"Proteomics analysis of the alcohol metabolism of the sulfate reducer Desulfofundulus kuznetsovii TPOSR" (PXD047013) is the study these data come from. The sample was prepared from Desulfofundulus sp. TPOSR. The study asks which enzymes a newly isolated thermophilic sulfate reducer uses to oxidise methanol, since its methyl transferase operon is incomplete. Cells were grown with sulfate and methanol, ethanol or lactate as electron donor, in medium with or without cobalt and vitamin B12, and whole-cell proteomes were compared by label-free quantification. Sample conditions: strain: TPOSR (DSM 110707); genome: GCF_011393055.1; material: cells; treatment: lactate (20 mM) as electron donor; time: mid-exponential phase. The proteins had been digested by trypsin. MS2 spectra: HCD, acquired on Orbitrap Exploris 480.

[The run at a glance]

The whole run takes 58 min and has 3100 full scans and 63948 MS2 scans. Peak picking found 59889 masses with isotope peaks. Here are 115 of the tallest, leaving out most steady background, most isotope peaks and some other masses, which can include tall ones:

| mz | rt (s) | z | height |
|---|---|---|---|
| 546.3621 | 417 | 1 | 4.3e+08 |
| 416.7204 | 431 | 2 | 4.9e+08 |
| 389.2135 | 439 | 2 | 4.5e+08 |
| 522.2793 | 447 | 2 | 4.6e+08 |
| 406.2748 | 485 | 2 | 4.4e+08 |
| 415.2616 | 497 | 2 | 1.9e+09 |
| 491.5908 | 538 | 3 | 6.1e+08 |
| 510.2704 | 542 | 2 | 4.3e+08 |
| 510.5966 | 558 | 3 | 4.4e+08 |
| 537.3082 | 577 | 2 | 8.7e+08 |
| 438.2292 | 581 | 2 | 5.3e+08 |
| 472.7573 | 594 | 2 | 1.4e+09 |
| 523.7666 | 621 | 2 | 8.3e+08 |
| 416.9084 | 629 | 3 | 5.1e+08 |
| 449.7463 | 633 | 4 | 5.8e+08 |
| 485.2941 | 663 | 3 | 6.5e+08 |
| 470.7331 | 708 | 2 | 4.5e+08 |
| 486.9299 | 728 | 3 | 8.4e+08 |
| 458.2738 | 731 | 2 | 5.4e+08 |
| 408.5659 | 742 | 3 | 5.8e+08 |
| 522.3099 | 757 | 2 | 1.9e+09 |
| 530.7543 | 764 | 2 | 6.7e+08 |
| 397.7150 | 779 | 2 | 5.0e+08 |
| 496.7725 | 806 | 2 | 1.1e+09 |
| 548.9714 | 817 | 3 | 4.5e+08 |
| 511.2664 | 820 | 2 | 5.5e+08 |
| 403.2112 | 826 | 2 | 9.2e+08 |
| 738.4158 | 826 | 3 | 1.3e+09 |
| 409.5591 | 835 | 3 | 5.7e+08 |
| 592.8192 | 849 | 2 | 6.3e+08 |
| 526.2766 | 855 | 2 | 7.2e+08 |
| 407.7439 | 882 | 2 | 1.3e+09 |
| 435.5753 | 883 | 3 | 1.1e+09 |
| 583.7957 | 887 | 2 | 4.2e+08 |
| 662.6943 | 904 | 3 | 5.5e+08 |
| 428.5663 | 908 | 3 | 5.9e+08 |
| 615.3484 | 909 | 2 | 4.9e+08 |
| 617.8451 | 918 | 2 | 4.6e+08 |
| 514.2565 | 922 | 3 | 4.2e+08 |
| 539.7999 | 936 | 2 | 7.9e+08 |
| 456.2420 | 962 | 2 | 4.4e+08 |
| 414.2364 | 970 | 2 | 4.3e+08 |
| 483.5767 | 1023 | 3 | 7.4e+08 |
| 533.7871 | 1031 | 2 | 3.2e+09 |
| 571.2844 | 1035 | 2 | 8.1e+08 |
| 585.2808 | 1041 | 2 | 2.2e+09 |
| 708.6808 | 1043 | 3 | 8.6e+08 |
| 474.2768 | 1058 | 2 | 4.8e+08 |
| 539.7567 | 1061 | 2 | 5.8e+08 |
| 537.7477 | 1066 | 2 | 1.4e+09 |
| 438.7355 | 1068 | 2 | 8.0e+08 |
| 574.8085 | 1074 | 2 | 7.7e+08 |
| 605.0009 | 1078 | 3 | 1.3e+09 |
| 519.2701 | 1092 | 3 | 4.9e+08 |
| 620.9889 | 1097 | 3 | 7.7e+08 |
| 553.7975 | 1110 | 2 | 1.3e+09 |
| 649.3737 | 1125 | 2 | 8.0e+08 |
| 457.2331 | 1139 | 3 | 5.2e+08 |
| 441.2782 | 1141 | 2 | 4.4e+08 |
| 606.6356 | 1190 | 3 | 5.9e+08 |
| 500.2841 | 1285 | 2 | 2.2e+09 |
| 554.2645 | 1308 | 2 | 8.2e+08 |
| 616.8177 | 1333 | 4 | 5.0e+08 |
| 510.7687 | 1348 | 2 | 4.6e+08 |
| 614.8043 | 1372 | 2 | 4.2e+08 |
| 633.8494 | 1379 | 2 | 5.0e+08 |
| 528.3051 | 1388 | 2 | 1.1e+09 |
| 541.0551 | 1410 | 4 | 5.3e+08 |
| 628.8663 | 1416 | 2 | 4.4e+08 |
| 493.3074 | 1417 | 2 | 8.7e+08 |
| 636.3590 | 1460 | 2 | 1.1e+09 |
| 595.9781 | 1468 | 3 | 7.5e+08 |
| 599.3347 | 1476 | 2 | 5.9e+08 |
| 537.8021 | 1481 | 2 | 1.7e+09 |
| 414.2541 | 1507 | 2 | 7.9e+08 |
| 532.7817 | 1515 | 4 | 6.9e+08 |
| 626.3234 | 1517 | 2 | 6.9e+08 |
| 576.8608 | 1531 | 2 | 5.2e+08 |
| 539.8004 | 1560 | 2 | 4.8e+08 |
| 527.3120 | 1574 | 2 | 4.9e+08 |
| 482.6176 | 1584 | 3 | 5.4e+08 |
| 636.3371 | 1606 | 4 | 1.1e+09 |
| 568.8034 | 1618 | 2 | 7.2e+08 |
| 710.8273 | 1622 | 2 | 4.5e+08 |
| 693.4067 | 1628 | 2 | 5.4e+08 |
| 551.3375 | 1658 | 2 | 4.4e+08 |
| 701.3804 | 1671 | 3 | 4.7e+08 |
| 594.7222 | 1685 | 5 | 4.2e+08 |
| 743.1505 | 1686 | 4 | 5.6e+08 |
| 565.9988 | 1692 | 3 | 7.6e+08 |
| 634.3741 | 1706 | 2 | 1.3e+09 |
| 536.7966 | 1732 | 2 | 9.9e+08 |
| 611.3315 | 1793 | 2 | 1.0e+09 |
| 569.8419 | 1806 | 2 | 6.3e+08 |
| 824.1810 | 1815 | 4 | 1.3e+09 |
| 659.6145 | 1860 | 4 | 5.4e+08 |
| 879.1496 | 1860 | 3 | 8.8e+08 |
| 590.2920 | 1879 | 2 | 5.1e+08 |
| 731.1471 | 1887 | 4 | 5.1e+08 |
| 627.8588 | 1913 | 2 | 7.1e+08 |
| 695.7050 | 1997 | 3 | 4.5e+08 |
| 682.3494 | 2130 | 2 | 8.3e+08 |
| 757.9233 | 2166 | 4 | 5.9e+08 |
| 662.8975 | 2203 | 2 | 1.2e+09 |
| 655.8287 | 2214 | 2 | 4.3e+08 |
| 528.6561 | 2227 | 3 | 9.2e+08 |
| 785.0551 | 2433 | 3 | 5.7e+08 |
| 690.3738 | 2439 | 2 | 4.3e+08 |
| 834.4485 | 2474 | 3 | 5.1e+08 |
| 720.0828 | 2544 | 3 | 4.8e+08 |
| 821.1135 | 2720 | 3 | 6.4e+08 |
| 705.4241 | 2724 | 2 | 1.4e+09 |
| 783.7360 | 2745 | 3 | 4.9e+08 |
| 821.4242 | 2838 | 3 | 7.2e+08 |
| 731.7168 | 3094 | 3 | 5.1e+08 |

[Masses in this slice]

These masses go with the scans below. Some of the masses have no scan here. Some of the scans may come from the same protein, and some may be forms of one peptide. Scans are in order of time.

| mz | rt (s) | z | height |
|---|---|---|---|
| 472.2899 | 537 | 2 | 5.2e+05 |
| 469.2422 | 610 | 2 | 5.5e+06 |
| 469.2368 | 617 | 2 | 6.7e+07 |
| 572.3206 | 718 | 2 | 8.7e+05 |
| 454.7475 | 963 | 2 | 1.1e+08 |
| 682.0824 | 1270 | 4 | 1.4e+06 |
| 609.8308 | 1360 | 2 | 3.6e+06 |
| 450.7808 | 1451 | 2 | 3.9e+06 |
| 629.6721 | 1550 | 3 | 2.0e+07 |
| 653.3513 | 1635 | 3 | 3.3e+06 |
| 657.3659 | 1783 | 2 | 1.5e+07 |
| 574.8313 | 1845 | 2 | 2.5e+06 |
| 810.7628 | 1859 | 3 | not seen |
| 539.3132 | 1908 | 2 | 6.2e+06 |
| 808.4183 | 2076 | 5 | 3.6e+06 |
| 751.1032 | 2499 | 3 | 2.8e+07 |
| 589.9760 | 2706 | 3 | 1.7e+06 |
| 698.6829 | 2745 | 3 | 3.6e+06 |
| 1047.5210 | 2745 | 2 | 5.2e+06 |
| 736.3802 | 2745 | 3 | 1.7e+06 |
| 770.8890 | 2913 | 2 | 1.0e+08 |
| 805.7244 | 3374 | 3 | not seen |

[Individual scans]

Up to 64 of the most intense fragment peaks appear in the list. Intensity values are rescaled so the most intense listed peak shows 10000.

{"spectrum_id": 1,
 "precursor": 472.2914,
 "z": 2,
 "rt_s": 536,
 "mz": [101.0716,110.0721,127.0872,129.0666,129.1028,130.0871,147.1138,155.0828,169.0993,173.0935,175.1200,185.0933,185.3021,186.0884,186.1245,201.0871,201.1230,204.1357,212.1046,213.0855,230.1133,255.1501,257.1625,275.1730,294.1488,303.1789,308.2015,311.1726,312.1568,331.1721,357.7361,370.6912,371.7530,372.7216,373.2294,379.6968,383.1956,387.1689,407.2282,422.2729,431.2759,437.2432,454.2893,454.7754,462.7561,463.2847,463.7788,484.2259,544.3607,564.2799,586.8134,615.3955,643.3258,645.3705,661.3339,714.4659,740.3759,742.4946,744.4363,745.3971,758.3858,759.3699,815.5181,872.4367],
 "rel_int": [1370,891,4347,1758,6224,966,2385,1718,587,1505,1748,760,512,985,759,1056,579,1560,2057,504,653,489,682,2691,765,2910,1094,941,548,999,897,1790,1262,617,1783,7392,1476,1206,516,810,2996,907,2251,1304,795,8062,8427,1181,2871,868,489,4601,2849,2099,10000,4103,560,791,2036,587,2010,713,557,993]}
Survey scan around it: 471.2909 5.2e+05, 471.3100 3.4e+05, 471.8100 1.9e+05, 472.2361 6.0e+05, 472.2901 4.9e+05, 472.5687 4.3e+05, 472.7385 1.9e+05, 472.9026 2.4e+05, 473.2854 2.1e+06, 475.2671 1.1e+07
Proposed sequence: QTVALKGAR (prob. 0.99)
From: CoA-substrate-specific enzyme activase, putative (SAMN02745219_02469, A0A1M6J059, Desulfofundulus thermosubterraneus)
Annotation: 175.1200 = y1+; 303.1789 = y3+; 431.2759 = y4+; 544.3607 = y5+; 615.3955 = y6+; 308.2015 = y6++; 714.4659 = y7+; 357.7361 = y7++; 815.5181 = y8+; 230.1133 = b2+; 212.1046 = b2-H2O+; 213.0855 = b2-NH3+; 311.1726 = b3-H2O+; 312.1568 = b3-NH3+; 383.1956 = b4-NH3+; 101.0716 = a1+; 463.2847 = precursor-H2O++; 463.7788 = precursor-NH3++; 257.1625 = internal KGA

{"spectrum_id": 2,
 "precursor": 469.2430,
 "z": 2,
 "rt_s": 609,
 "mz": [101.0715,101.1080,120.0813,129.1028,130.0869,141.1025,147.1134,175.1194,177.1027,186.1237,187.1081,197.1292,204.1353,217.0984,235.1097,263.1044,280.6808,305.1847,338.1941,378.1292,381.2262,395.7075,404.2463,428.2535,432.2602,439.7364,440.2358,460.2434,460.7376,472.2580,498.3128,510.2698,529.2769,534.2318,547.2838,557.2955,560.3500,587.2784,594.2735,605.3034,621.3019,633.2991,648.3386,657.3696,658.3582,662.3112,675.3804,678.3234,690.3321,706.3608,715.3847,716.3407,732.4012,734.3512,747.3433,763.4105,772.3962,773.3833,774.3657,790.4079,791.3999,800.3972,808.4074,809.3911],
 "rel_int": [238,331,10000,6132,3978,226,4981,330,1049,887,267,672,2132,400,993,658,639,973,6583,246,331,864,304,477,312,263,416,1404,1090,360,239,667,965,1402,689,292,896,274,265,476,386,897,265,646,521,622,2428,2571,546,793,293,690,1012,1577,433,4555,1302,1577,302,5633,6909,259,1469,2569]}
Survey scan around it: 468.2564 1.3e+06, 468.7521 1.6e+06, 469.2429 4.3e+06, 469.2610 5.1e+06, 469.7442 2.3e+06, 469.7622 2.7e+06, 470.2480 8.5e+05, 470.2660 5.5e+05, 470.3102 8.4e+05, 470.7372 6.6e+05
Proposed sequence: FDDRVTGK (prob. 0.99)
From: Acetolactate synthase (SAMN02745219_01104, A0A1M6E5E3, Desulfofundulus thermosubterraneus)
Annotation: 147.1134 = y1+; 204.1353 = y2+; 305.1847 = y3+; 404.2463 = y4+; 560.3500 = y5+; 280.6808 = y5++; 675.3804 = y6+; 338.1941 = y6++; 790.4079 = y7+; 395.7075 = y7++; 263.1044 = b2+; 378.1292 = b3+; 534.2318 = b4+; 633.2991 = b5+; 734.3512 = b6+; 129.1028 = y1-H2O+; 130.0869 = y1-NH3+; 186.1237 = y2-H2O+; 187.1081 = y2-NH3+; 657.3696 = y6-H2O+; 658.3582 = y6-NH3+; 772.3962 = y7-H2O+; 773.3833 = y7-NH3+; 716.3407 = b6-H2O+; 235.1097 = a2+; 605.3034 = a5+; 460.2434 = precursor-H2O++; 101.1080 = Imm-K; 120.0813 = Imm-F

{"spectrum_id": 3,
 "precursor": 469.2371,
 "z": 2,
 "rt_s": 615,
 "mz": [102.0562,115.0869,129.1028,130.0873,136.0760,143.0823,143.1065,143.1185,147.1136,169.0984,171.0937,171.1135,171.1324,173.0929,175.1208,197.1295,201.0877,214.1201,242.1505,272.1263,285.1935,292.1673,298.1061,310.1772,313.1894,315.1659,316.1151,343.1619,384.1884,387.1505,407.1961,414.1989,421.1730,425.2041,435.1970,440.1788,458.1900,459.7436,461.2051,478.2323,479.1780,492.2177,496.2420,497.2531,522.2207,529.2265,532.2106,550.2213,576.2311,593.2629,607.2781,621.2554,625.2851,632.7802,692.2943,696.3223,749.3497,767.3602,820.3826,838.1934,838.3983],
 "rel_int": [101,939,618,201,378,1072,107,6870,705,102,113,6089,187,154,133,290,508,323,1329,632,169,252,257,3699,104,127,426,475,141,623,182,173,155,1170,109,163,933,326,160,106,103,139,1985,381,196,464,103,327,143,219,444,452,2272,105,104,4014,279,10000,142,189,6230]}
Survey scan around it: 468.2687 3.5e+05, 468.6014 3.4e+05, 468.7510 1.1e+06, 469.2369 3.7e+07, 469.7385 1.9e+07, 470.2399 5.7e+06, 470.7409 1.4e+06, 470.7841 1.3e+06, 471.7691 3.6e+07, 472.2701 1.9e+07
Proposed sequence: VAAAEADYK (prob. 0.99)
From: General secretion pathway protein G (SAMN02745219_01727, A0A1M6GGF7, Desulfofundulus thermosubterraneus)
Annotation: 147.1136 = y1+; 310.1772 = y2+; 425.2041 = y3+; 496.2420 = y4+; 625.2851 = y5+; 696.3223 = y6+; 767.3602 = y7+; 838.3983 = y8+; 171.1135 = b2+; 242.1505 = b3+; 313.1894 = b4+; 129.1028 = y1-H2O+; 130.0873 = y1-NH3+; 292.1673 = y2-H2O+; 407.1961 = y3-H2O+; 478.2323 = y4-H2O+; 607.2781 = y5-H2O+; 749.3497 = y7-H2O+; 820.3826 = y8-H2O+; 143.1185 = a2+; 285.1935 = a4+; 115.0869 = internal AA-CO; 143.0823 = internal AA; 173.0929 = internal AE-CO; 201.0877 = internal AE; 214.1201 = internal AAA; 272.1263 = internal AAE; 298.1061 = internal EAD-H2O; 316.1151 = internal EAD; 343.1619 = internal AAAE; 387.1505 = internal AEAD; 479.1780 = internal EADY; 102.0562 = Imm-E; 136.0760 = Imm-Y

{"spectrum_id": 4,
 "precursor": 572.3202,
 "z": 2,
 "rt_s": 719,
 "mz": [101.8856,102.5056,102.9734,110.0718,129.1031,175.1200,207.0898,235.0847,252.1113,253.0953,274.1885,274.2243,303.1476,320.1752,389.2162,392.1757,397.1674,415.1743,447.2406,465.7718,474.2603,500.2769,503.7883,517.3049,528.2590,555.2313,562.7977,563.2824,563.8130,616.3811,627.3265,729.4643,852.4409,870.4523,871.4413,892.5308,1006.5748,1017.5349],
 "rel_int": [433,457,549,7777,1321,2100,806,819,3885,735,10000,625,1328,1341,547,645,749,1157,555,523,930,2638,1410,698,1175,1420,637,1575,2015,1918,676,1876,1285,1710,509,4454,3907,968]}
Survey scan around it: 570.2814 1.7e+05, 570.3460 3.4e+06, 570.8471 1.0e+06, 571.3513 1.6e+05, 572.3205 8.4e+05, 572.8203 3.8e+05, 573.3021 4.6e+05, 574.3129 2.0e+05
Proposed sequence: HNYLVKDVR (prob. 0.50); or HNYIVKDVR (prob. 0.50)
Leucine and isoleucine cannot be told apart here.
From: Acetolactate synthase (SAMN02745219_01104, A0A1M6E5E3, Desulfofundulus thermosubterraneus)
Annotation (first sequence): 175.1200 = y1+; 274.1885 = y2+; 389.2162 = y3+; 616.3811 = y5+; 729.4643 = y6+; 892.5308 = y7+; 1006.5748 = y8+; 503.7883 = y8++; 252.1113 = b2+; 415.1743 = b3+; 528.2590 = b4+; 627.3265 = b5+; 870.4523 = b7+; 235.0847 = b2-NH3+; 397.1674 = b3-H2O+; 852.4409 = b7-H2O+; 110.0718 = Imm-H

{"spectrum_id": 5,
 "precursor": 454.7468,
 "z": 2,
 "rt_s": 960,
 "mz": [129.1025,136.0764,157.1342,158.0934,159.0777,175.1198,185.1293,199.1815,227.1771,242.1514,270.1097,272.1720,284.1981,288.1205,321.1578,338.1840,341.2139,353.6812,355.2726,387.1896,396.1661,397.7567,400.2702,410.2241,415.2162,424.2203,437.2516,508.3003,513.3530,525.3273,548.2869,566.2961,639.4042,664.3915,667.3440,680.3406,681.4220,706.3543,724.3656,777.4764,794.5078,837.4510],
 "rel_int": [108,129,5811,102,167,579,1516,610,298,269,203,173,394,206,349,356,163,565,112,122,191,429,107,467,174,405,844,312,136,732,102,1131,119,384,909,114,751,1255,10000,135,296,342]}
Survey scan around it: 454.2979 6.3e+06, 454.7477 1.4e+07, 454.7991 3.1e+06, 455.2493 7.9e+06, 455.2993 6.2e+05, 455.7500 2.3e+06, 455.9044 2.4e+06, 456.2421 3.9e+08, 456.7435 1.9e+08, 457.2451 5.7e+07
Proposed sequence: ALGTEVYR (prob. 0.99)
From: L-lactate dehydrogenase complex protein LldG (SAMN02745219_00335, A0A1M6B7G7, Desulfofundulus thermosubterraneus)
Annotation: 175.1198 = y1+; 338.1840 = y2+; 437.2516 = y3+; 566.2961 = y4+; 667.3440 = y5+; 724.3656 = y6+; 837.4510 = y7+; 185.1293 = b2+; 242.1514 = b3+; 158.0934 = y1-NH3+; 321.1578 = y2-NH3+; 548.2869 = y4-H2O+; 706.3543 = y6-H2O+; 353.6812 = y6-H2O++; 410.2241 = y7-H2O++; 157.1342 = a2+; 159.0777 = internal GT; 270.1097 = internal GTE-H2O; 288.1205 = internal GTE; 387.1896 = internal GTEV; 136.0764 = Imm-Y
Likely co-fragmented peptide: ILGVPRPR, 2+, precursor 454.30. Ions: 227.1771 = b2+; 272.1720 = y2+; 284.1981 = b3+; 525.3273 = y4+; 681.4220 = y6+; 794.5078 = y7+

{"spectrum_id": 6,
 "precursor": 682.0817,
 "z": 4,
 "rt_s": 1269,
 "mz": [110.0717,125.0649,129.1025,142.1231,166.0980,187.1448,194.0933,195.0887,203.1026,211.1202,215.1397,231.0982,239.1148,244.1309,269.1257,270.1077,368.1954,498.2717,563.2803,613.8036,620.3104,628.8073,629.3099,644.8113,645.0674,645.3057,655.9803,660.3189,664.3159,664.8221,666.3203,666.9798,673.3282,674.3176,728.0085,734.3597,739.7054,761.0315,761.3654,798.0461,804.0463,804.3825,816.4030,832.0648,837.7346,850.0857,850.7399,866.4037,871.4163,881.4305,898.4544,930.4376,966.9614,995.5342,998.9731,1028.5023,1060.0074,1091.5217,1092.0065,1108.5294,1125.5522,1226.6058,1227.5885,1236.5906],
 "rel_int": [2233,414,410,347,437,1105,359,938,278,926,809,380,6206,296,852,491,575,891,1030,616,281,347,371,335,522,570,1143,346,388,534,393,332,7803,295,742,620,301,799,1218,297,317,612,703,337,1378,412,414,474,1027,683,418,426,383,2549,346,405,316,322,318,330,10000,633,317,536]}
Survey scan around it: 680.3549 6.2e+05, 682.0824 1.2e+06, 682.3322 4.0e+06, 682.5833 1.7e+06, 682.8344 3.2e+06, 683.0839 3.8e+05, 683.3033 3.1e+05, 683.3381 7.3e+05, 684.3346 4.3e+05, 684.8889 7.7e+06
Proposed sequence: ITTEVGQHQM[+15.9949]WAAHYYTYTRPR (prob. 0.98)
From: Acetolactate synthase (SAMN02745219_01104, A0A1M6E5E3, Desulfofundulus thermosubterraneus)
Annotation: 628.8073 = y9++; 866.4037 = y13++; 930.4376 = y14++; 998.9731 = y15++; 666.3203 = y15+++; 1091.5217 = y17++; 728.0085 = y17+++; 761.0315 = y18+++; 804.0463 = y19+++; 837.7346 = y20+++; 871.4163 = y21+++; 215.1397 = b2+; 664.3159 = b11++; 966.9614 = b16++; 1227.5885 = b20++; 620.3104 = y9-NH3++; 187.1448 = a2+; 110.0717 = Imm-H; 629.3099 = y9++ isotope; 664.8221 = b11++ isotope; 761.3654 = y18+++ isotope; 804.3825 = y19+++ isotope

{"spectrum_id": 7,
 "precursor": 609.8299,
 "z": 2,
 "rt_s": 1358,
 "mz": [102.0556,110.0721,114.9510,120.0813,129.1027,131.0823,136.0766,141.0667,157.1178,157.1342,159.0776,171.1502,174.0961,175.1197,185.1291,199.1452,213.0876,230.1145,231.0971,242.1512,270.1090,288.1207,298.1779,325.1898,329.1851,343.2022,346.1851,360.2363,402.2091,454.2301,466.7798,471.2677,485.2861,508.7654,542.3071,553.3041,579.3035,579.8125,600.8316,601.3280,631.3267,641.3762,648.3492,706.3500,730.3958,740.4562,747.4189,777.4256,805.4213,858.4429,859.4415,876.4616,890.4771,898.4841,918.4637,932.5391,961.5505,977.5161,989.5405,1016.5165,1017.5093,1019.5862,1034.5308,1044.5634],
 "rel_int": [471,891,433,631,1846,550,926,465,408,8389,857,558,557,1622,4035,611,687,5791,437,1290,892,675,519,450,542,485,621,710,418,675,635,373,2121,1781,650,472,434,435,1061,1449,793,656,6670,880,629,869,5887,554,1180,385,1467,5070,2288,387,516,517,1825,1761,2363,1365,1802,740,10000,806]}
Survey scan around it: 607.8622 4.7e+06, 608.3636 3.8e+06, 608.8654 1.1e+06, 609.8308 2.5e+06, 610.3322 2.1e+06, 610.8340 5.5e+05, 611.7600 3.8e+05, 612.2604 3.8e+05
Against scan 5, the neutral mass is about 310.17 Da heavier. The peaks in common include scan 5's b2+ and b3+. Moved by the same mass: scan 5's y1+ to 485.2861 (y4+ here), y2+ to 648.3492 (y5+ here), y3+ to 747.4189 (y6+ here), y4+ to 876.4616 (y7+ here), y5+ to 977.5161 (y8+ here).
Proposed sequence: ALGTEVYRVPN (prob. 0.99)
From: L-lactate dehydrogenase complex protein LldG (SAMN02745219_00335, A0A1M6B7G7, Desulfofundulus thermosubterraneus)
Annotation: 230.1145 = y2+; 329.1851 = y3+; 485.2861 = y4+; 648.3492 = y5+; 747.4189 = y6+; 876.4616 = y7+; 977.5161 = y8+; 1034.5308 = y9+; 185.1291 = b2+; 242.1512 = b3+; 343.2022 = b4+; 890.4771 = b8+; 989.5405 = b9+; 213.0876 = y2-NH3+; 631.3267 = y5-NH3+; 730.3958 = y6-NH3+; 858.4429 = y7-H2O+; 859.4415 = y7-NH3+; 1016.5165 = y9-H2O+; 1017.5093 = y9-NH3+; 508.7654 = y9-H2O++; 325.1898 = b4-H2O+; 454.2301 = b5-H2O+; 553.3041 = b6-H2O+; 157.1342 = a2+; 961.5505 = a9+; 131.0823 = internal GT-CO; 141.0667 = internal GT-H2O; 159.0776 = internal GT; 231.0971 = internal TE; 270.1090 = internal GTE-H2O; 288.1207 = internal GTE; 102.0556 = Imm-E; 136.0766 = Imm-Y

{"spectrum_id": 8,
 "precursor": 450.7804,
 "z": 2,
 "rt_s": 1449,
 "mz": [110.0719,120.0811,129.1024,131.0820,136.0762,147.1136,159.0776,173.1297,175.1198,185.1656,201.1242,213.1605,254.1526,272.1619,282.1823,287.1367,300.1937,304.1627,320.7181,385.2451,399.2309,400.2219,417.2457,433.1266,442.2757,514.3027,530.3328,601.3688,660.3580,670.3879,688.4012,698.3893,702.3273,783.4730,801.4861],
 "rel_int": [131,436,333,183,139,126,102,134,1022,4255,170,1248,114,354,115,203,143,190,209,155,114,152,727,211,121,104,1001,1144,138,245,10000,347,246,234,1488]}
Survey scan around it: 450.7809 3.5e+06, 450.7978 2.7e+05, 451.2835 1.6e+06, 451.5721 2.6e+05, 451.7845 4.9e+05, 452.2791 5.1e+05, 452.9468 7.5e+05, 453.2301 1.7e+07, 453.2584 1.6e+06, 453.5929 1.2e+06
Proposed sequence: VLSALIER (prob. 0.99)
From: Acetolactate synthase (SAMN02745219_01104, A0A1M6E5E3, Desulfofundulus thermosubterraneus)
Annotation: 175.1198 = y1+; 304.1627 = y2+; 417.2457 = y3+; 530.3328 = y4+; 601.3688 = y5+; 688.4012 = y6+; 801.4861 = y7+; 213.1605 = b2+; 300.1937 = b3+; 287.1367 = y2-NH3+; 400.2219 = y3-NH3+; 670.3879 = y6-H2O+; 783.4730 = y7-H2O+; 282.1823 = b3-H2O+; 185.1656 = a2+; 131.0820 = internal SA-CO; 159.0776 = internal SA; 173.1297 = internal LS-CO; 201.1242 = internal LS; 254.1526 = internal LSA-H2O; 272.1619 = internal LSA; 385.2451 = internal LSAL

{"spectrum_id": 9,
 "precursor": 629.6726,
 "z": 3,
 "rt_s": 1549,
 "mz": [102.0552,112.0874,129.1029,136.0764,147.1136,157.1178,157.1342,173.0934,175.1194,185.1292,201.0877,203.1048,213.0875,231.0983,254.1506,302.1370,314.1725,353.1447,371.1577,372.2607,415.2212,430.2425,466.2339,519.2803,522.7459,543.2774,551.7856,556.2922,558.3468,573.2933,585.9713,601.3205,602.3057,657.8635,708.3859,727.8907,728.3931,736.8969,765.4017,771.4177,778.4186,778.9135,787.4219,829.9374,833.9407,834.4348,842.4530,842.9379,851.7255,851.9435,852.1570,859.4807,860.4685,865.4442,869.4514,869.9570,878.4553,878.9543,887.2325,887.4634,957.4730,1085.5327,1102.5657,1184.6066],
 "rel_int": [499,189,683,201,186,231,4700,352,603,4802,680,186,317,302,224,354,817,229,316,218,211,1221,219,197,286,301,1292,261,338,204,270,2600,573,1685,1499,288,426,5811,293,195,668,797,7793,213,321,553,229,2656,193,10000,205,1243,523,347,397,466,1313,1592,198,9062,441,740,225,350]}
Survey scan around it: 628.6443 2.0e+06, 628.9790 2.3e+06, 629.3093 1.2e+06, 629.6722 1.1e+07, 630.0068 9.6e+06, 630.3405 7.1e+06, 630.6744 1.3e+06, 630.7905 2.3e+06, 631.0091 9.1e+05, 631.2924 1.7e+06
Proposed sequence: IAETGTLVQDATEINRR (prob. 0.99)
From: L-lactate dehydrogenase complex protein LldG (SAMN02745219_00335, A0A1M6B7G7, Desulfofundulus thermosubterraneus)
Annotation: 175.1194 = y1+; 558.3468 = y4+; 859.4807 = y7+; 430.2425 = y7++; 1102.5657 = y9+; 551.7856 = y9++; 601.3205 = y10++; 657.8635 = y11++; 708.3859 = y12++; 736.8969 = y13++; 787.4219 = y14++; 851.9435 = y15++; 887.4634 = y16++; 185.1292 = b2+; 314.1725 = b3+; 415.2212 = b4+; 573.2933 = b6+; 771.4177 = y6-NH3+; 842.4530 = y7-NH3+; 957.4730 = y8-NH3+; 1085.5327 = y9-NH3+; 543.2774 = y9-NH3++; 1184.6066 = y10-NH3+; 727.8907 = y13-H2O++; 778.4186 = y14-H2O++; 778.9135 = y14-NH3++; 842.9379 = y15-H2O++; 878.4553 = y16-H2O++; 878.9543 = y16-NH3++; 157.1342 = a2+; 173.0934 = internal AT; 201.0877 = internal AE; 203.1048 = internal ET-CO; 213.0875 = internal ET-H2O; 231.0983 = internal ET; 302.1370 = internal AET; 102.0552 = Imm-E; 112.0874 = Imm-R-NH3; 728.3931 = y13-H2O++ isotope

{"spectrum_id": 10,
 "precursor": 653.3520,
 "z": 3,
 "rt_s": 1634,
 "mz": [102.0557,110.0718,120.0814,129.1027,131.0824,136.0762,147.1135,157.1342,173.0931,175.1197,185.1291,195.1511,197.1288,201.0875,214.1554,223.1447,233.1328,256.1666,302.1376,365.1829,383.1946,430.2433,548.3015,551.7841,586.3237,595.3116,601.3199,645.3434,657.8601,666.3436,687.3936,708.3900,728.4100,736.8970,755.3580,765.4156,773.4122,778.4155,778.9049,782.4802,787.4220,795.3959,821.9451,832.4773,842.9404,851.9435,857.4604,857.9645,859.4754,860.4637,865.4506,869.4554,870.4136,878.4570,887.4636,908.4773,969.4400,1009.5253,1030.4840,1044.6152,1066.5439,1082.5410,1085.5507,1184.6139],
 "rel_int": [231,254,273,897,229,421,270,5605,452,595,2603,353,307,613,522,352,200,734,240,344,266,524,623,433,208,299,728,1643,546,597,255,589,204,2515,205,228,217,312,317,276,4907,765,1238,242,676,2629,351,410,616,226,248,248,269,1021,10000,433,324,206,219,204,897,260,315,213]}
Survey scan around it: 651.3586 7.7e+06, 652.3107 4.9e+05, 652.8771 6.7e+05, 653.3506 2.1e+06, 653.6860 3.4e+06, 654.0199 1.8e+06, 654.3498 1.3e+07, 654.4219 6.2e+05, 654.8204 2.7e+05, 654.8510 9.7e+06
Relative to scan 9, this peptide measures about 71.04 Da heavier. Recurring here: that scan's y9++, y10++, y11++, y12++, y13++, y14++, y15++ and y16++. Shifted by that mass: scan 9's b2+ to 256.1666 (b3+ here).
Proposed sequence: AIAETGTLVQDATEINRR (prob. 0.99)
From: L-lactate dehydrogenase complex protein LldG (SAMN02745219_00335, A0A1M6B7G7, Desulfofundulus thermosubterraneus)
Annotation: 175.1197 = y1+; 687.3936 = y5+; 859.4754 = y7+; 430.2433 = y7++; 551.7841 = y9++; 601.3199 = y10++; 657.8601 = y11++; 708.3900 = y12++; 736.8970 = y13++; 787.4220 = y14++; 851.9435 = y15++; 887.4636 = y16++; 185.1291 = b2+; 256.1666 = b3+; 1184.6139 = y10-NH3+; 778.4155 = y14-H2O++; 778.9049 = y14-NH3++; 842.9404 = y15-H2O++; 878.4570 = y16-H2O++; 1082.5410 = b11-NH3+; 157.1342 = a2+; 173.0931 = internal AT; 201.0875 = internal AE; 302.1376 = internal AET; 102.0557 = Imm-E

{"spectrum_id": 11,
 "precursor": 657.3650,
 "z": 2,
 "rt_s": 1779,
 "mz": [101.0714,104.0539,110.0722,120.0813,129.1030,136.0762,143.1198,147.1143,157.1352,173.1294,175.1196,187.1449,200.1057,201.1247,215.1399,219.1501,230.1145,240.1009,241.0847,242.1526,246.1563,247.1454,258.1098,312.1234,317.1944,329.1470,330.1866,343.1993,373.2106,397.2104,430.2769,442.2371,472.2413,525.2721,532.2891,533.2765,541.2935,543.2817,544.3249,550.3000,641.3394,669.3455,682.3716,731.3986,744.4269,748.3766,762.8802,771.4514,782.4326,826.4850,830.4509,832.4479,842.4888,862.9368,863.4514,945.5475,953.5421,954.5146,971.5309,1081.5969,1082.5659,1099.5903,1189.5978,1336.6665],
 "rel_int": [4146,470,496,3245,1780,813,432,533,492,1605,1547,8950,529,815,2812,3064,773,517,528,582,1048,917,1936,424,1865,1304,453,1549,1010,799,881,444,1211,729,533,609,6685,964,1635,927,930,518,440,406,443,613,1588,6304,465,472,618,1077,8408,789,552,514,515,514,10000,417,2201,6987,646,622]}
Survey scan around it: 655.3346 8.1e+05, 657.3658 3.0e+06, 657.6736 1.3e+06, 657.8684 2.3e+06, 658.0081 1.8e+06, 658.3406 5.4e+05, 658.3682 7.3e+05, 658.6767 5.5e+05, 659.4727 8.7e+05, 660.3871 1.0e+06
Proposed sequence: TLQEAINNLAAR (prob. 0.99)
From: L-lactate dehydrogenase complex protein LldG (SAMN02745219_00335, A0A1M6B7G7, Desulfofundulus thermosubterraneus)
Annotation: 175.1196 = y1+; 246.1563 = y2+; 317.1944 = y3+; 430.2769 = y4+; 544.3249 = y5+; 771.4514 = y7+; 842.4888 = y8+; 971.5309 = y9+; 1099.5903 = y10+; 550.3000 = y10++; 215.1399 = b2+; 343.1993 = b3+; 472.2413 = b4+; 543.2817 = b5+; 641.3394 = y6-NH3+; 1082.5659 = y10-NH3+; 541.2935 = y10-H2O++; 525.2721 = b5-H2O+; 187.1449 = a2+; 230.1145 = internal QE-CO; 240.1009 = internal QE-H2O; 242.1526 = internal LQ; 258.1098 = internal QE; 329.1470 = internal QEA; 101.0714 = Imm-Q

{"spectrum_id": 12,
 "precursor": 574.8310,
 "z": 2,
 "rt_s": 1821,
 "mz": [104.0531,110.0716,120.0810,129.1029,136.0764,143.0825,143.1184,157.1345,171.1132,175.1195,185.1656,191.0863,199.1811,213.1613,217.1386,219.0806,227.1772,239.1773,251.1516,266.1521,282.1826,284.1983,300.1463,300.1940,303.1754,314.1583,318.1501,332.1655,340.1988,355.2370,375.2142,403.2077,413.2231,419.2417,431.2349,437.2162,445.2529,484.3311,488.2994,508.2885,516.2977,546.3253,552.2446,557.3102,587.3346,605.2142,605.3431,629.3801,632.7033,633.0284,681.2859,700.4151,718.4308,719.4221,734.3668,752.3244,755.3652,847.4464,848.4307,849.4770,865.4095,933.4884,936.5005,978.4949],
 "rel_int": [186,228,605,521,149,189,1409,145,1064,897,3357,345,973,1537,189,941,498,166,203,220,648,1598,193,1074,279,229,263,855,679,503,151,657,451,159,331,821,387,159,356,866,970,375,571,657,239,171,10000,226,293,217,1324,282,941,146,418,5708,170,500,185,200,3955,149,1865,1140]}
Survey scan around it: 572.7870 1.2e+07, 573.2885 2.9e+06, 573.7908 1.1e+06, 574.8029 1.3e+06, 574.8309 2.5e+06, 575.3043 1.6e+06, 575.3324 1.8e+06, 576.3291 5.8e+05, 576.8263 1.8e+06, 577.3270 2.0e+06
Proposed sequence: LVSMLPPAHLA (prob. 0.99)
From: L-lactate dehydrogenase complex protein LldG (SAMN02745219_00335, A0A1M6B7G7, Desulfofundulus thermosubterraneus)
Annotation: 340.1988 = y3+; 508.2885 = y5+; 605.3431 = y6+; 303.1754 = y6++; 718.4308 = y7+; 849.4770 = y8+; 936.5005 = y9+; 213.1613 = b2+; 300.1940 = b3+; 431.2349 = b4+; 282.1826 = b3-H2O+; 413.2231 = b4-H2O+; 185.1656 = a2+; 191.0863 = internal SM-CO; 219.0806 = internal SM; 251.1516 = internal HL; 266.1521 = internal PPA; 318.1501 = internal VSM; 332.1655 = internal SML; 403.2077 = internal PPAH; 419.2417 = internal PAHL; 516.2977 = internal PPAHL; 104.0531 = Imm-M; 110.0716 = Imm-H

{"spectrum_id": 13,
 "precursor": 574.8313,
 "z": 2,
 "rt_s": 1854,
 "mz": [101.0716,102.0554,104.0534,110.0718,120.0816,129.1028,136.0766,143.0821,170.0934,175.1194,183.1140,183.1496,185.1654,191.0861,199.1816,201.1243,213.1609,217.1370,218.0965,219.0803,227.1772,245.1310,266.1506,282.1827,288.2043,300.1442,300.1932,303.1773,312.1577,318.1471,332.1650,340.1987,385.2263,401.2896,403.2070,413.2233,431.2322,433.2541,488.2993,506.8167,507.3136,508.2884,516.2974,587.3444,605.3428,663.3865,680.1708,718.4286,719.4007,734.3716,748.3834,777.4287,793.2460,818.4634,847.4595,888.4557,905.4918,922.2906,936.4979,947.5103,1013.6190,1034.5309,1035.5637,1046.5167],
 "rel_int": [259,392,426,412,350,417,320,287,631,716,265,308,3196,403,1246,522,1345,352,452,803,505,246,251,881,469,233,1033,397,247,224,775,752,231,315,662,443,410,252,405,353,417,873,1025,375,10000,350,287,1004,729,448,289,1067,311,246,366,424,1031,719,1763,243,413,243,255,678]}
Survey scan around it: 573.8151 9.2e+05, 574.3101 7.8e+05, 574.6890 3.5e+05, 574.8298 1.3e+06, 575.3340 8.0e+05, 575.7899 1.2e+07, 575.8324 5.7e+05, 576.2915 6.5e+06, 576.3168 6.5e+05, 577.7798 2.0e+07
The same precursor as scan 12. Shared peaks include scan 12's b3+, b4+, y3+, y5+, y6+, y6++, y7+ and y9+.
Proposed sequence: LVSMLPPAHLA (prob. 0.99)
From: L-lactate dehydrogenase complex protein LldG (SAMN02745219_00335, A0A1M6B7G7, Desulfofundulus thermosubterraneus)
Annotation: 340.1987 = y3+; 508.2884 = y5+; 605.3428 = y6+; 303.1773 = y6++; 718.4286 = y7+; 936.4979 = y9+; 1035.5637 = y10+; 213.1609 = b2+; 300.1932 = b3+; 431.2322 = b4+; 282.1827 = b3-H2O+; 413.2233 = b4-H2O+; 185.1654 = a2+; 191.0861 = internal SM-CO; 217.1370 = internal ML-CO; 219.0803 = internal SM; 245.1310 = internal ML; 266.1506 = internal PPA; 318.1471 = internal VSM; 332.1650 = internal SML; 403.2070 = internal PPAH; 516.2974 = internal PPAHL; 104.0534 = Imm-M; 110.0718 = Imm-H

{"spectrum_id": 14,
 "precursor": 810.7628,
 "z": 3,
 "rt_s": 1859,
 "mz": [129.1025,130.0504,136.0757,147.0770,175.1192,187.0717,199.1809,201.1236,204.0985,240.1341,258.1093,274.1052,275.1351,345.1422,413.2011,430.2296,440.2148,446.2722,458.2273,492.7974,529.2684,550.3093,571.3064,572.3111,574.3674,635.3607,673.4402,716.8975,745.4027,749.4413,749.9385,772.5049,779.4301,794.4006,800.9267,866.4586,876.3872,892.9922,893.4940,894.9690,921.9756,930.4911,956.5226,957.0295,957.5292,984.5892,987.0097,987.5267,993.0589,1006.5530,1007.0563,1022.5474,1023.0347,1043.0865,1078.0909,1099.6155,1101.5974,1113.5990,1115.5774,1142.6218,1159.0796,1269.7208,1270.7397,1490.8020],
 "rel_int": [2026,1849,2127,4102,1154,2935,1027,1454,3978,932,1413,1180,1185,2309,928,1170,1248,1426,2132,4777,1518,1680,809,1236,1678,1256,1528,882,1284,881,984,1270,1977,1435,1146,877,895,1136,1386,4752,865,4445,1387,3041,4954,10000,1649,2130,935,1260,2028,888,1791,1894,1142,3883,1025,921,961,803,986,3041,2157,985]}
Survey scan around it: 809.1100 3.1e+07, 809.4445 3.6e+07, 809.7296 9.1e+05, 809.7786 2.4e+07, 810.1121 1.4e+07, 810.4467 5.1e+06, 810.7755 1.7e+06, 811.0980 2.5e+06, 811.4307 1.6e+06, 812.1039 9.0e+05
Proposed sequence: no confident match

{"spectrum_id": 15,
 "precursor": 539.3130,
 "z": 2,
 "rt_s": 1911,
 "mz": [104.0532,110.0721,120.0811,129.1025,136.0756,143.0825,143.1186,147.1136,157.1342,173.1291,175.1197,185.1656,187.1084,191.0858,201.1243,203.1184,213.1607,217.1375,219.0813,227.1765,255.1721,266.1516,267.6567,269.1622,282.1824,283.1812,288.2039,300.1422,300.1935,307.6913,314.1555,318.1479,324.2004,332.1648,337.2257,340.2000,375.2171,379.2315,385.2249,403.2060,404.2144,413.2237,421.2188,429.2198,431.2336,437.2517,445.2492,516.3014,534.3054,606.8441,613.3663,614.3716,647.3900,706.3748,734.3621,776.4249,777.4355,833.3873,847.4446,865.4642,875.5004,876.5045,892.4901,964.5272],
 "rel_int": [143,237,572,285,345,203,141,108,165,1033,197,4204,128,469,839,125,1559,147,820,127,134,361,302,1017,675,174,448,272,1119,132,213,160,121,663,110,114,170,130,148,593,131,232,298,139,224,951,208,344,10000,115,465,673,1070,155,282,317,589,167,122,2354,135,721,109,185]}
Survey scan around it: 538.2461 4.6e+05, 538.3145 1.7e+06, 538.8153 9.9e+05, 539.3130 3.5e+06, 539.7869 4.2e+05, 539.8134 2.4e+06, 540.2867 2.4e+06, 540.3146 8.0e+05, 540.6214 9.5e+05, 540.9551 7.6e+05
Against scan 12, the neutral mass is about 71.04 Da lighter. Shared peaks include scan 12's b2+, b3+ and b4+. Moved by the same mass, divided by the ion's charge: that scan's y3+ to 269.1622 (y2+ here), y5+ to 437.2517 (y4+ here), y6+ to 534.3054 (y5+ here), y6++ to 267.6567 (y5++ here), y7+ to 647.3900 (y6+ here).
Proposed sequence: LVSMLPPAHL (prob. 0.99)
From: L-lactate dehydrogenase complex protein LldG (SAMN02745219_00335, A0A1M6B7G7, Desulfofundulus thermosubterraneus)
Annotation: 269.1622 = y2+; 340.2000 = y3+; 437.2517 = y4+; 534.3054 = y5+; 267.6567 = y5++; 647.3900 = y6+; 324.2004 = y6++; 865.4642 = y8+; 964.5272 = y9+; 213.1607 = b2+; 300.1935 = b3+; 431.2336 = b4+; 282.1824 = b3-H2O+; 413.2237 = b4-H2O+; 185.1656 = a2+; 187.1084 = internal VS; 191.0858 = internal SM-CO; 219.0813 = internal SM; 266.1516 = internal PPA; 314.1555 = internal SML-H2O; 318.1479 = internal VSM; 332.1648 = internal SML; 429.2198 = internal SMLP; 104.0532 = Imm-M; 110.0721 = Imm-H

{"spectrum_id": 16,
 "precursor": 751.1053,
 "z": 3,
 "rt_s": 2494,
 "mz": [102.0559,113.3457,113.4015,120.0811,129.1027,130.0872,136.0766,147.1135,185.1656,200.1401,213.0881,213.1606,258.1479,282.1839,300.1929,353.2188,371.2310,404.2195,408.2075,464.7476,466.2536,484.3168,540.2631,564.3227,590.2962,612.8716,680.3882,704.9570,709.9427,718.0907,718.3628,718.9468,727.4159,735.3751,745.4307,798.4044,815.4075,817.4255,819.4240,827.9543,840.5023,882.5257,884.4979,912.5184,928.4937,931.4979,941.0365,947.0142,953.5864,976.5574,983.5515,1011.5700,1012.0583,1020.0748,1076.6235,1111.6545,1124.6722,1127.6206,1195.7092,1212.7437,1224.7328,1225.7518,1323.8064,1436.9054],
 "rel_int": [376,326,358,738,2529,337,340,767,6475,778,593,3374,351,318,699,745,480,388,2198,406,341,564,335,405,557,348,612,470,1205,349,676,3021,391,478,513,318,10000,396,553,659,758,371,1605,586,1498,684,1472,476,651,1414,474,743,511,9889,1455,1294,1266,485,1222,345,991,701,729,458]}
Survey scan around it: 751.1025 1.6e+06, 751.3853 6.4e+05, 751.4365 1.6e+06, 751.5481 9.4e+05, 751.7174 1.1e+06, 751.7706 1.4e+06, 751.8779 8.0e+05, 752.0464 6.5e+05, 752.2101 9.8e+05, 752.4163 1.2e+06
Proposed sequence: VLSALIERLEAKLPGAWQEK (prob. 0.99)
From: Acetolactate synthase (SAMN02745219_01104, A0A1M6E5E3, Desulfofundulus thermosubterraneus)
Annotation: 147.1135 = y1+; 404.2195 = y3+; 590.2962 = y4+; 718.3628 = y6+; 815.4075 = y7+; 408.2075 = y7++; 928.4937 = y8+; 464.7476 = y8++; 1127.6206 = y10+; 564.3227 = y10++; 827.9543 = y14++; 884.4979 = y15++; 941.0365 = y16++; 976.5574 = y17++; 1020.0748 = y18++; 680.3882 = y18+++; 1076.6235 = y19++; 213.1606 = b2+; 300.1929 = b3+; 371.2310 = b4+; 484.3168 = b5+; 1124.6722 = b10+; 1195.7092 = b11+; 1323.8064 = b12+; 1436.9054 = b13+; 718.9468 = b13++; 129.1027 = y1-H2O+; 130.0872 = y1-NH3+; 258.1479 = y2-H2O+; 1011.5700 = y18-NH3++; 282.1839 = b3-H2O+; 353.2188 = b4-H2O+; 709.9427 = b13-H2O++; 185.1656 = a2+; 745.4307 = precursor-NH3+++; 200.1401 = internal AK; 540.2631 = internal PGAWQ; 102.0559 = Imm-E

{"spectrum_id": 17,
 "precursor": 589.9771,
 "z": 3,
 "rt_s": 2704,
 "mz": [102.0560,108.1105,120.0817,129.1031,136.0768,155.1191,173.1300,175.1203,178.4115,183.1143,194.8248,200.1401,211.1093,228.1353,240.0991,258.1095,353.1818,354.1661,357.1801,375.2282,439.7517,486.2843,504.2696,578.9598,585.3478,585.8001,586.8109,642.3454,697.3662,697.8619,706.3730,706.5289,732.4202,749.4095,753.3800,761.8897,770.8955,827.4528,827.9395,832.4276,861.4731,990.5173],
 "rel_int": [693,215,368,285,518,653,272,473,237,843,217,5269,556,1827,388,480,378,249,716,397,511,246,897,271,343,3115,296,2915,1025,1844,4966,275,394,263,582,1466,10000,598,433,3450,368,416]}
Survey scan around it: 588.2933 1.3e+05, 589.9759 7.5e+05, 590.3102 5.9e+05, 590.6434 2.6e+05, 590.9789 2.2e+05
Proposed sequence: NLEQLYEEFVTRAR (prob. 0.99)
From: L-lactate dehydrogenase complex protein LldG (SAMN02745219_00335, A0A1M6B7G7, Desulfofundulus thermosubterraneus)
Annotation: 175.1203 = y1+; 375.2282 = y6++; 439.7517 = y7++; 504.2696 = y8++; 585.8001 = y9++; 642.3454 = y10++; 706.3730 = y11++; 770.8955 = y12++; 827.4528 = y13++; 228.1353 = b2+; 357.1801 = b3+; 761.8897 = b12++; 486.2843 = y4-NH3+; 585.3478 = y5-NH3+; 732.4202 = y6-NH3+; 861.4731 = y7-NH3+; 990.5173 = y8-NH3+; 697.3662 = y11-H2O++; 697.8619 = y11-NH3++; 211.1093 = b2-NH3+; 753.3800 = b12-NH3++; 200.1401 = a2+; 240.0991 = internal EQ-H2O; 258.1095 = internal EQ; 102.0560 = Imm-E; 120.0817 = Imm-F; 136.0768 = Imm-Y

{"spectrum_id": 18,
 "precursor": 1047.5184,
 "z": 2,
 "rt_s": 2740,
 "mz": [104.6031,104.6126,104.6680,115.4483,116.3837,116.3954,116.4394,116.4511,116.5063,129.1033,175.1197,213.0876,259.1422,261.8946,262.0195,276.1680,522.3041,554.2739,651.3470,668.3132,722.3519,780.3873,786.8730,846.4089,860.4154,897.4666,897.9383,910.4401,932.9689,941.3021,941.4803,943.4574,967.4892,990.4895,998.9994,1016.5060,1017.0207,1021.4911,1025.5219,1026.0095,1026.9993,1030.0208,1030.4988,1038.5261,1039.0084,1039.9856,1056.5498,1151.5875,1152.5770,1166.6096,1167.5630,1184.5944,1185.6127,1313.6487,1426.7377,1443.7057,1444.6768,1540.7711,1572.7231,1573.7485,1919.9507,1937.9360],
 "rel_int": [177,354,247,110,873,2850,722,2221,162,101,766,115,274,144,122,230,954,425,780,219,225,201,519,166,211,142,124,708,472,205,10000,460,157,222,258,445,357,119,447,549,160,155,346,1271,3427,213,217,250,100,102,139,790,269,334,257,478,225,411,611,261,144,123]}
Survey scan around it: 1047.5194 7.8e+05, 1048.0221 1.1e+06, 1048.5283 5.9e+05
Proposed sequence: PDANRNLEQLYEEFVTR (prob. 0.99)
From: L-lactate dehydrogenase complex protein LldG (SAMN02745219_00335, A0A1M6B7G7, Desulfofundulus thermosubterraneus)
Annotation: 175.1197 = y1+; 276.1680 = y2+; 522.3041 = y4+; 651.3470 = y5+; 780.3873 = y6+; 943.4574 = y7+; 1056.5498 = y8+; 1184.5944 = y9+; 1313.6487 = y10+; 1426.7377 = y11+; 1540.7711 = y12+; 941.4803 = y15++; 998.9994 = y16++; 213.0876 = b2+; 554.2739 = b5+; 668.3132 = b6+; 910.4401 = b8+; 1151.5875 = b10+; 1443.7057 = b12+; 722.3519 = b12++; 1572.7231 = b13+; 786.8730 = b13++; 860.4154 = b14++; 1919.9507 = b16+; 259.1422 = y2-NH3+; 1166.6096 = y9-H2O+; 1167.5630 = y9-NH3+; 897.4666 = y14-NH3++; 932.9689 = y15-NH3++; 990.4895 = y16-NH3++; 1021.4911 = b9-NH3+; 1038.5261 = precursor-H2O++; 1039.0084 = precursor-NH3++

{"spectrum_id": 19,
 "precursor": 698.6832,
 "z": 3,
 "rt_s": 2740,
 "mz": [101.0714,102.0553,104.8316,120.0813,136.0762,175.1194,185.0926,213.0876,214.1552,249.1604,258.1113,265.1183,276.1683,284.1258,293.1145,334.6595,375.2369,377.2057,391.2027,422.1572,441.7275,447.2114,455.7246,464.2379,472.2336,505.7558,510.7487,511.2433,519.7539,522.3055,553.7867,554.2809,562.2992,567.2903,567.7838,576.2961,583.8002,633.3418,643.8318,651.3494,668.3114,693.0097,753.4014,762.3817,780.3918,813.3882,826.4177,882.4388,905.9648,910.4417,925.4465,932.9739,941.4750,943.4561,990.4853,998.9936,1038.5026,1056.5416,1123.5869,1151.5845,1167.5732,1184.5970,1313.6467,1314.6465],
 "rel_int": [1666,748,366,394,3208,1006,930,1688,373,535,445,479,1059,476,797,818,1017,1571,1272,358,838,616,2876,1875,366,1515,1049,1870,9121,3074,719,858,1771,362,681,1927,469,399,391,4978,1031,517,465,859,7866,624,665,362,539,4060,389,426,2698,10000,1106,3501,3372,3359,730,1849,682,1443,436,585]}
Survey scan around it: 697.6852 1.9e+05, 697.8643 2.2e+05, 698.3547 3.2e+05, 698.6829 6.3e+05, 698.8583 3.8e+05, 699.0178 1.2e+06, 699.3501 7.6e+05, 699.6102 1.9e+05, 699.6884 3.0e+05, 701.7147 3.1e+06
Same neutral mass as scan 18, at another charge and at about the same time. Recurring here: that scan's y5+, y6+, y7+, y8+, y9+, y10+, y15++ and y16++.
Proposed sequence: PDANRNLEQLYEEFVTR (prob. 0.99)
From: L-lactate dehydrogenase complex protein LldG (SAMN02745219_00335, A0A1M6B7G7, Desulfofundulus thermosubterraneus)
Annotation: 175.1194 = y1+; 276.1683 = y2+; 375.2369 = y3+; 522.3055 = y4+; 651.3494 = y5+; 780.3918 = y6+; 943.4561 = y7+; 472.2336 = y7++; 1056.5416 = y8+; 1184.5970 = y9+; 1313.6467 = y10+; 905.9648 = y14++; 941.4750 = y15++; 998.9936 = y16++; 213.0876 = b2+; 284.1258 = b3+; 668.3114 = b6+; 334.6595 = b6++; 391.2027 = b7++; 910.4417 = b8+; 455.7246 = b8++; 1038.5026 = b9+; 519.7539 = b9++; 1151.5845 = b10+; 576.2961 = b10++; 1314.6465 = b11+; 633.3418 = y5-H2O+; 762.3817 = y6-H2O+; 925.4465 = y7-H2O+; 1167.5732 = y9-NH3+; 583.8002 = y9-H2O++; 932.9739 = y15-NH3++; 990.4853 = y16-NH3++; 447.2114 = b8-NH3++; 510.7487 = b9-H2O++; 511.2433 = b9-NH3++; 567.2903 = b10-H2O++; 567.7838 = b10-NH3++; 185.0926 = a2+; 1123.5869 = a10+; 693.0097 = precursor-NH3+++; 258.1113 = internal EQ; 265.1183 = internal YE-CO; 293.1145 = internal YE; 422.1572 = internal YEE; 101.0714 = Imm-Q; 102.0553 = Imm-E; 120.0813 = Imm-F; 136.0762 = Imm-Y

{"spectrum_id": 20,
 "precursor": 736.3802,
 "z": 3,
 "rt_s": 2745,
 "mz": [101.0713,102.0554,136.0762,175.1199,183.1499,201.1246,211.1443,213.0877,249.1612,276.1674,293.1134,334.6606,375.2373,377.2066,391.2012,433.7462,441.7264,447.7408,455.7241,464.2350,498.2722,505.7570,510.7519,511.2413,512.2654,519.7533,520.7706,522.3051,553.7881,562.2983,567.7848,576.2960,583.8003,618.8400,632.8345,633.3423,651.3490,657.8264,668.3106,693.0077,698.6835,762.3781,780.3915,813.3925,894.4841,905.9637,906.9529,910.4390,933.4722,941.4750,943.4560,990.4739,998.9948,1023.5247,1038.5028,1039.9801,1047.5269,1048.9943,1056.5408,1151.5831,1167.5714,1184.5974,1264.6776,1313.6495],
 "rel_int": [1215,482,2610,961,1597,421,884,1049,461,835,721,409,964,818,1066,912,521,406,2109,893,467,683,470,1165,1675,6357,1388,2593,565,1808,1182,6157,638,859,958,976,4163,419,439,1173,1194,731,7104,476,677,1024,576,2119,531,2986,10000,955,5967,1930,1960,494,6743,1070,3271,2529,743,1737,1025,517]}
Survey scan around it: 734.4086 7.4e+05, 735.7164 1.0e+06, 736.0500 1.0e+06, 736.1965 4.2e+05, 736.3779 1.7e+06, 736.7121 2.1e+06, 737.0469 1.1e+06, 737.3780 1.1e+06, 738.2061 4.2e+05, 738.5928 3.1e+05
Compared with scan 19, this peptide measures about 113.09 Da heavier. Shared peaks include scan 19's y6+, y7+, y8+, y9+, y10+, y14++, y15++ and y16++. Shifted by that mass, divided by the ion's charge: that scan's b6++ to 391.2012 (b7++ here), b7++ to 447.7408 (b8++ here), b8+ to 1023.5247 (b9+ here), b8++ to 512.2654 (b9++ here), b9+ to 1151.5831 (b10+ here).
Proposed sequence: LPDANRNLEQLYEEFVTR (prob. 0.99)
From: L-lactate dehydrogenase complex protein LldG (SAMN02745219_00335, A0A1M6B7G7, Desulfofundulus thermosubterraneus)
Annotation: 175.1199 = y1+; 276.1674 = y2+; 375.2373 = y3+; 522.3051 = y4+; 651.3490 = y5+; 780.3915 = y6+; 943.4560 = y7+; 1056.5408 = y8+; 1184.5974 = y9+; 1313.6495 = y10+; 905.9637 = y14++; 941.4750 = y15++; 998.9948 = y16++; 1047.5269 = y17++; 698.6835 = y17+++; 211.1443 = b2+; 391.2012 = b7++; 894.4841 = b8+; 447.7408 = b8++; 1023.5247 = b9+; 512.2654 = b9++; 1151.5831 = b10+; 576.2960 = b10++; 1264.6776 = b11+; 632.8345 = b11++; 633.3423 = y5-H2O+; 762.3781 = y6-H2O+; 1167.5714 = y9-NH3+; 583.8003 = y9-H2O++; 990.4739 = y16-NH3++; 1038.5028 = y17-H2O++; 567.7848 = b10-NH3++; 183.1499 = a2+; 201.1246 = internal VT; 213.0877 = internal PD; 293.1134 = internal YE; 668.3106 = internal PDANRN; 101.0713 = Imm-Q; 102.0554 = Imm-E; 136.0762 = Imm-Y

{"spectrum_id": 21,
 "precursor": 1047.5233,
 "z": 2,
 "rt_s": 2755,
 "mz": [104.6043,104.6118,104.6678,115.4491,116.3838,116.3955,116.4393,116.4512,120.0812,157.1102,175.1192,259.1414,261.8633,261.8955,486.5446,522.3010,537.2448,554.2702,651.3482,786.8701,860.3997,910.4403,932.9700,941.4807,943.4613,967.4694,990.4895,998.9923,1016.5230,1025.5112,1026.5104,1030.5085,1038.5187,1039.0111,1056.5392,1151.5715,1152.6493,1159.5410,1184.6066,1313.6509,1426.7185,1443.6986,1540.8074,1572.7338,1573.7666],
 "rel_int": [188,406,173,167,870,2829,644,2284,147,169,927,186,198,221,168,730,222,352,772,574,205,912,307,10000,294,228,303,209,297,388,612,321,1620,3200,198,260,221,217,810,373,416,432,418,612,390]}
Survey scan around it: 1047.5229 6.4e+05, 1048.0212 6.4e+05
The same neutral mass as scan 19, at another charge and at about the same time. Recurring here: that scan's y4+, y5+, y7+, y8+, y9+, y10+, y15++ and y16++.
Proposed sequence: PDANRNLEQLYEEFVTR (prob. 0.99)
From: L-lactate dehydrogenase complex protein LldG (SAMN02745219_00335, A0A1M6B7G7, Desulfofundulus thermosubterraneus)
Annotation: 175.1192 = y1+; 522.3010 = y4+; 651.3482 = y5+; 943.4613 = y7+; 1056.5392 = y8+; 1184.6066 = y9+; 1313.6509 = y10+; 1426.7185 = y11+; 941.4807 = y15++; 998.9923 = y16++; 554.2702 = b5+; 910.4403 = b8+; 1151.5715 = b10+; 1443.6986 = b12+; 1572.7338 = b13+; 786.8701 = b13++; 860.3997 = b14++; 157.1102 = y1-H2O+; 259.1414 = y2-NH3+; 932.9700 = y15-NH3++; 990.4895 = y16-NH3++; 537.2448 = b5-NH3+; 1038.5187 = precursor-H2O++; 1039.0111 = precursor-NH3++; 120.0812 = Imm-F

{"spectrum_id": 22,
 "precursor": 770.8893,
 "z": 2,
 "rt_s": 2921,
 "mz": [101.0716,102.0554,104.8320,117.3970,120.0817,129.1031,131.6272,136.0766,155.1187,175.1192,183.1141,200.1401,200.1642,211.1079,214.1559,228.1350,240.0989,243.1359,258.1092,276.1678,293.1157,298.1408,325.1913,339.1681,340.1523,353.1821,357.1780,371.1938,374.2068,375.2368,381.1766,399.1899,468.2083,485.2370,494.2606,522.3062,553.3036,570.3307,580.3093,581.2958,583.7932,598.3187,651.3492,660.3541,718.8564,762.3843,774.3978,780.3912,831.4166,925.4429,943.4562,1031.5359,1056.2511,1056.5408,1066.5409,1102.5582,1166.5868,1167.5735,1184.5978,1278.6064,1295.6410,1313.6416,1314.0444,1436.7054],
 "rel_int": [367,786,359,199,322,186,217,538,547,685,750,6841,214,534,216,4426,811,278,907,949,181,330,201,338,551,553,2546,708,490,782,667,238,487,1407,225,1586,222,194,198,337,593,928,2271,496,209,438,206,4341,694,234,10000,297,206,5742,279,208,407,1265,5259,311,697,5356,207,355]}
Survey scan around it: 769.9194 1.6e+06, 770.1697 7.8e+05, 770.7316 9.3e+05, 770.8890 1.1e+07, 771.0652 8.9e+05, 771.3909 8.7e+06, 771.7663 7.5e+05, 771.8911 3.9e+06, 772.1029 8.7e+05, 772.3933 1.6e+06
Relative to scan 17, this peptide measures about 227.15 Da lighter. The peaks in common include that scan's b2+, b3+ and y1+.
Proposed sequence: NLEQLYEEFVTR (prob. 0.99)
From: L-lactate dehydrogenase complex protein LldG (SAMN02745219_00335, A0A1M6B7G7, Desulfofundulus thermosubterraneus)
Annotation: 175.1192 = y1+; 276.1678 = y2+; 375.2368 = y3+; 522.3062 = y4+; 651.3492 = y5+; 780.3912 = y6+; 943.4562 = y7+; 1056.5408 = y8+; 1184.5978 = y9+; 1313.6416 = y10+; 228.1350 = b2+; 357.1780 = b3+; 485.2370 = b4+; 598.3187 = b5+; 925.4429 = y7-H2O+; 1166.5868 = y9-H2O+; 1167.5735 = y9-NH3+; 583.7932 = y9-H2O++; 1295.6410 = y10-H2O+; 211.1079 = b2-NH3+; 339.1681 = b3-H2O+; 340.1523 = b3-NH3+; 468.2083 = b4-NH3+; 580.3093 = b5-H2O+; 581.2958 = b5-NH3+; 200.1401 = a2+; 570.3307 = a5+; 240.0989 = internal EQ-H2O; 243.1359 = internal LE; 258.1092 = internal EQ; 293.1157 = internal YE; 353.1821 = internal LEQ-H2O; 371.1938 = internal LEQ; 101.0716 = Imm-Q; 102.0554 = Imm-E; 120.0817 = Imm-F; 136.0766 = Imm-Y

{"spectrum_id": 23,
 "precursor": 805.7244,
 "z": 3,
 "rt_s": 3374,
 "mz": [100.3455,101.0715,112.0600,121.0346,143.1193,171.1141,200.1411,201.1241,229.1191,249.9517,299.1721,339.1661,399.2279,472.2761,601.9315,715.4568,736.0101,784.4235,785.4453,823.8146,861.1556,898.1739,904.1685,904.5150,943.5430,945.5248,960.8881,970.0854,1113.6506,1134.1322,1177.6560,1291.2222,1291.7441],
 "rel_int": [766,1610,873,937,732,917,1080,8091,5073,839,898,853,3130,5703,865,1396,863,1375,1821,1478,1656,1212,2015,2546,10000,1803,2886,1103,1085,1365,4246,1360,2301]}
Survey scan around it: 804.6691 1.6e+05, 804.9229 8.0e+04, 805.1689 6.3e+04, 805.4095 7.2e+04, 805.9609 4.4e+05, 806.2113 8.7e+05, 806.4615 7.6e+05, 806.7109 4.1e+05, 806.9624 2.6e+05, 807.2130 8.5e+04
Proposed sequence: not identified

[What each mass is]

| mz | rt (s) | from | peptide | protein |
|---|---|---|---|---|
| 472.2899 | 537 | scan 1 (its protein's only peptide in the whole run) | QTVALKGAR | CoA-substrate-specific enzyme activase, putative (A0A1M6J059) (rests on one peptide) |
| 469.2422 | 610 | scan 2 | FDDRVTGK | Acetolactate synthase (A0A1M6E5E3) |
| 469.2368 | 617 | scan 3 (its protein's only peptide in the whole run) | VAAAEADYK | General secretion pathway protein G (A0A1M6GGF7) (rests on one peptide) |
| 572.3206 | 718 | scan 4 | HNYLVKDVR (I or L uncertain) | Acetolactate synthase (A0A1M6E5E3) |
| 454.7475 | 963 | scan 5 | ALGTEVYR | L-lactate dehydrogenase complex protein LldG (A0A1M6B7G7) |
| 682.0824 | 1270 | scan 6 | ITTEVGQHQM[+15.9949]WAAHYYTYTRPR | Acetolactate synthase (A0A1M6E5E3) |
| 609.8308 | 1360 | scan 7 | ALGTEVYRVPN | L-lactate dehydrogenase complex protein LldG (A0A1M6B7G7) |
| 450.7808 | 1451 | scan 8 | VLSALIER | Acetolactate synthase (A0A1M6E5E3) |
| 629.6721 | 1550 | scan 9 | IAETGTLVQDATEINRR | L-lactate dehydrogenase complex protein LldG (A0A1M6B7G7) |
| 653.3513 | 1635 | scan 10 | AIAETGTLVQDATEINRR | L-lactate dehydrogenase complex protein LldG (A0A1M6B7G7) |
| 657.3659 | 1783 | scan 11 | TLQEAINNLAAR | L-lactate dehydrogenase complex protein LldG (A0A1M6B7G7) |
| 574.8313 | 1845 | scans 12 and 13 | LVSMLPPAHLA | L-lactate dehydrogenase complex protein LldG (A0A1M6B7G7) |
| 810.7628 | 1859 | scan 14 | unknown | - |
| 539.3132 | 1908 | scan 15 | LVSMLPPAHL | L-lactate dehydrogenase complex protein LldG (A0A1M6B7G7) |
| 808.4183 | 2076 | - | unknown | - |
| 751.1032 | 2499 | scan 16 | VLSALIERLEAKLPGAWQEK | Acetolactate synthase (A0A1M6E5E3) |
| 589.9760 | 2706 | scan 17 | NLEQLYEEFVTRAR | L-lactate dehydrogenase complex protein LldG (A0A1M6B7G7) |
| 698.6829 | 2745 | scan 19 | PDANRNLEQLYEEFVTR | L-lactate dehydrogenase complex protein LldG (A0A1M6B7G7) |
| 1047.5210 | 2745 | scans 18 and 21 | PDANRNLEQLYEEFVTR | L-lactate dehydrogenase complex protein LldG (A0A1M6B7G7) |
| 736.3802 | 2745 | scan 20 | LPDANRNLEQLYEEFVTR | L-lactate dehydrogenase complex protein LldG (A0A1M6B7G7) |
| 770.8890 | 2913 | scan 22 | NLEQLYEEFVTR | L-lactate dehydrogenase complex protein LldG (A0A1M6B7G7) |
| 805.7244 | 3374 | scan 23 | unknown | - |

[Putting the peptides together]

- Scans 2, 4, 6, 8 and 16: 5 peptides of Acetolactate synthase (SAMN02745219_01104, A0A1M6E5E3, Desulfofundulus thermosubterraneus). These scans cover residues 126-134, 279-286, 323-342 and 379-400 of its 552 residues.
- Scans 5, 7, 9, 10, 11, 12, 13, 15, 17, 18, 19, 20, 21 and 22: 11 peptides of L-lactate dehydrogenase complex protein LldG (SAMN02745219_00335, A0A1M6B7G7, Desulfofundulus thermosubterraneus). These scans cover residues 8-38, 104-132 and 142-153 of its 199 residues.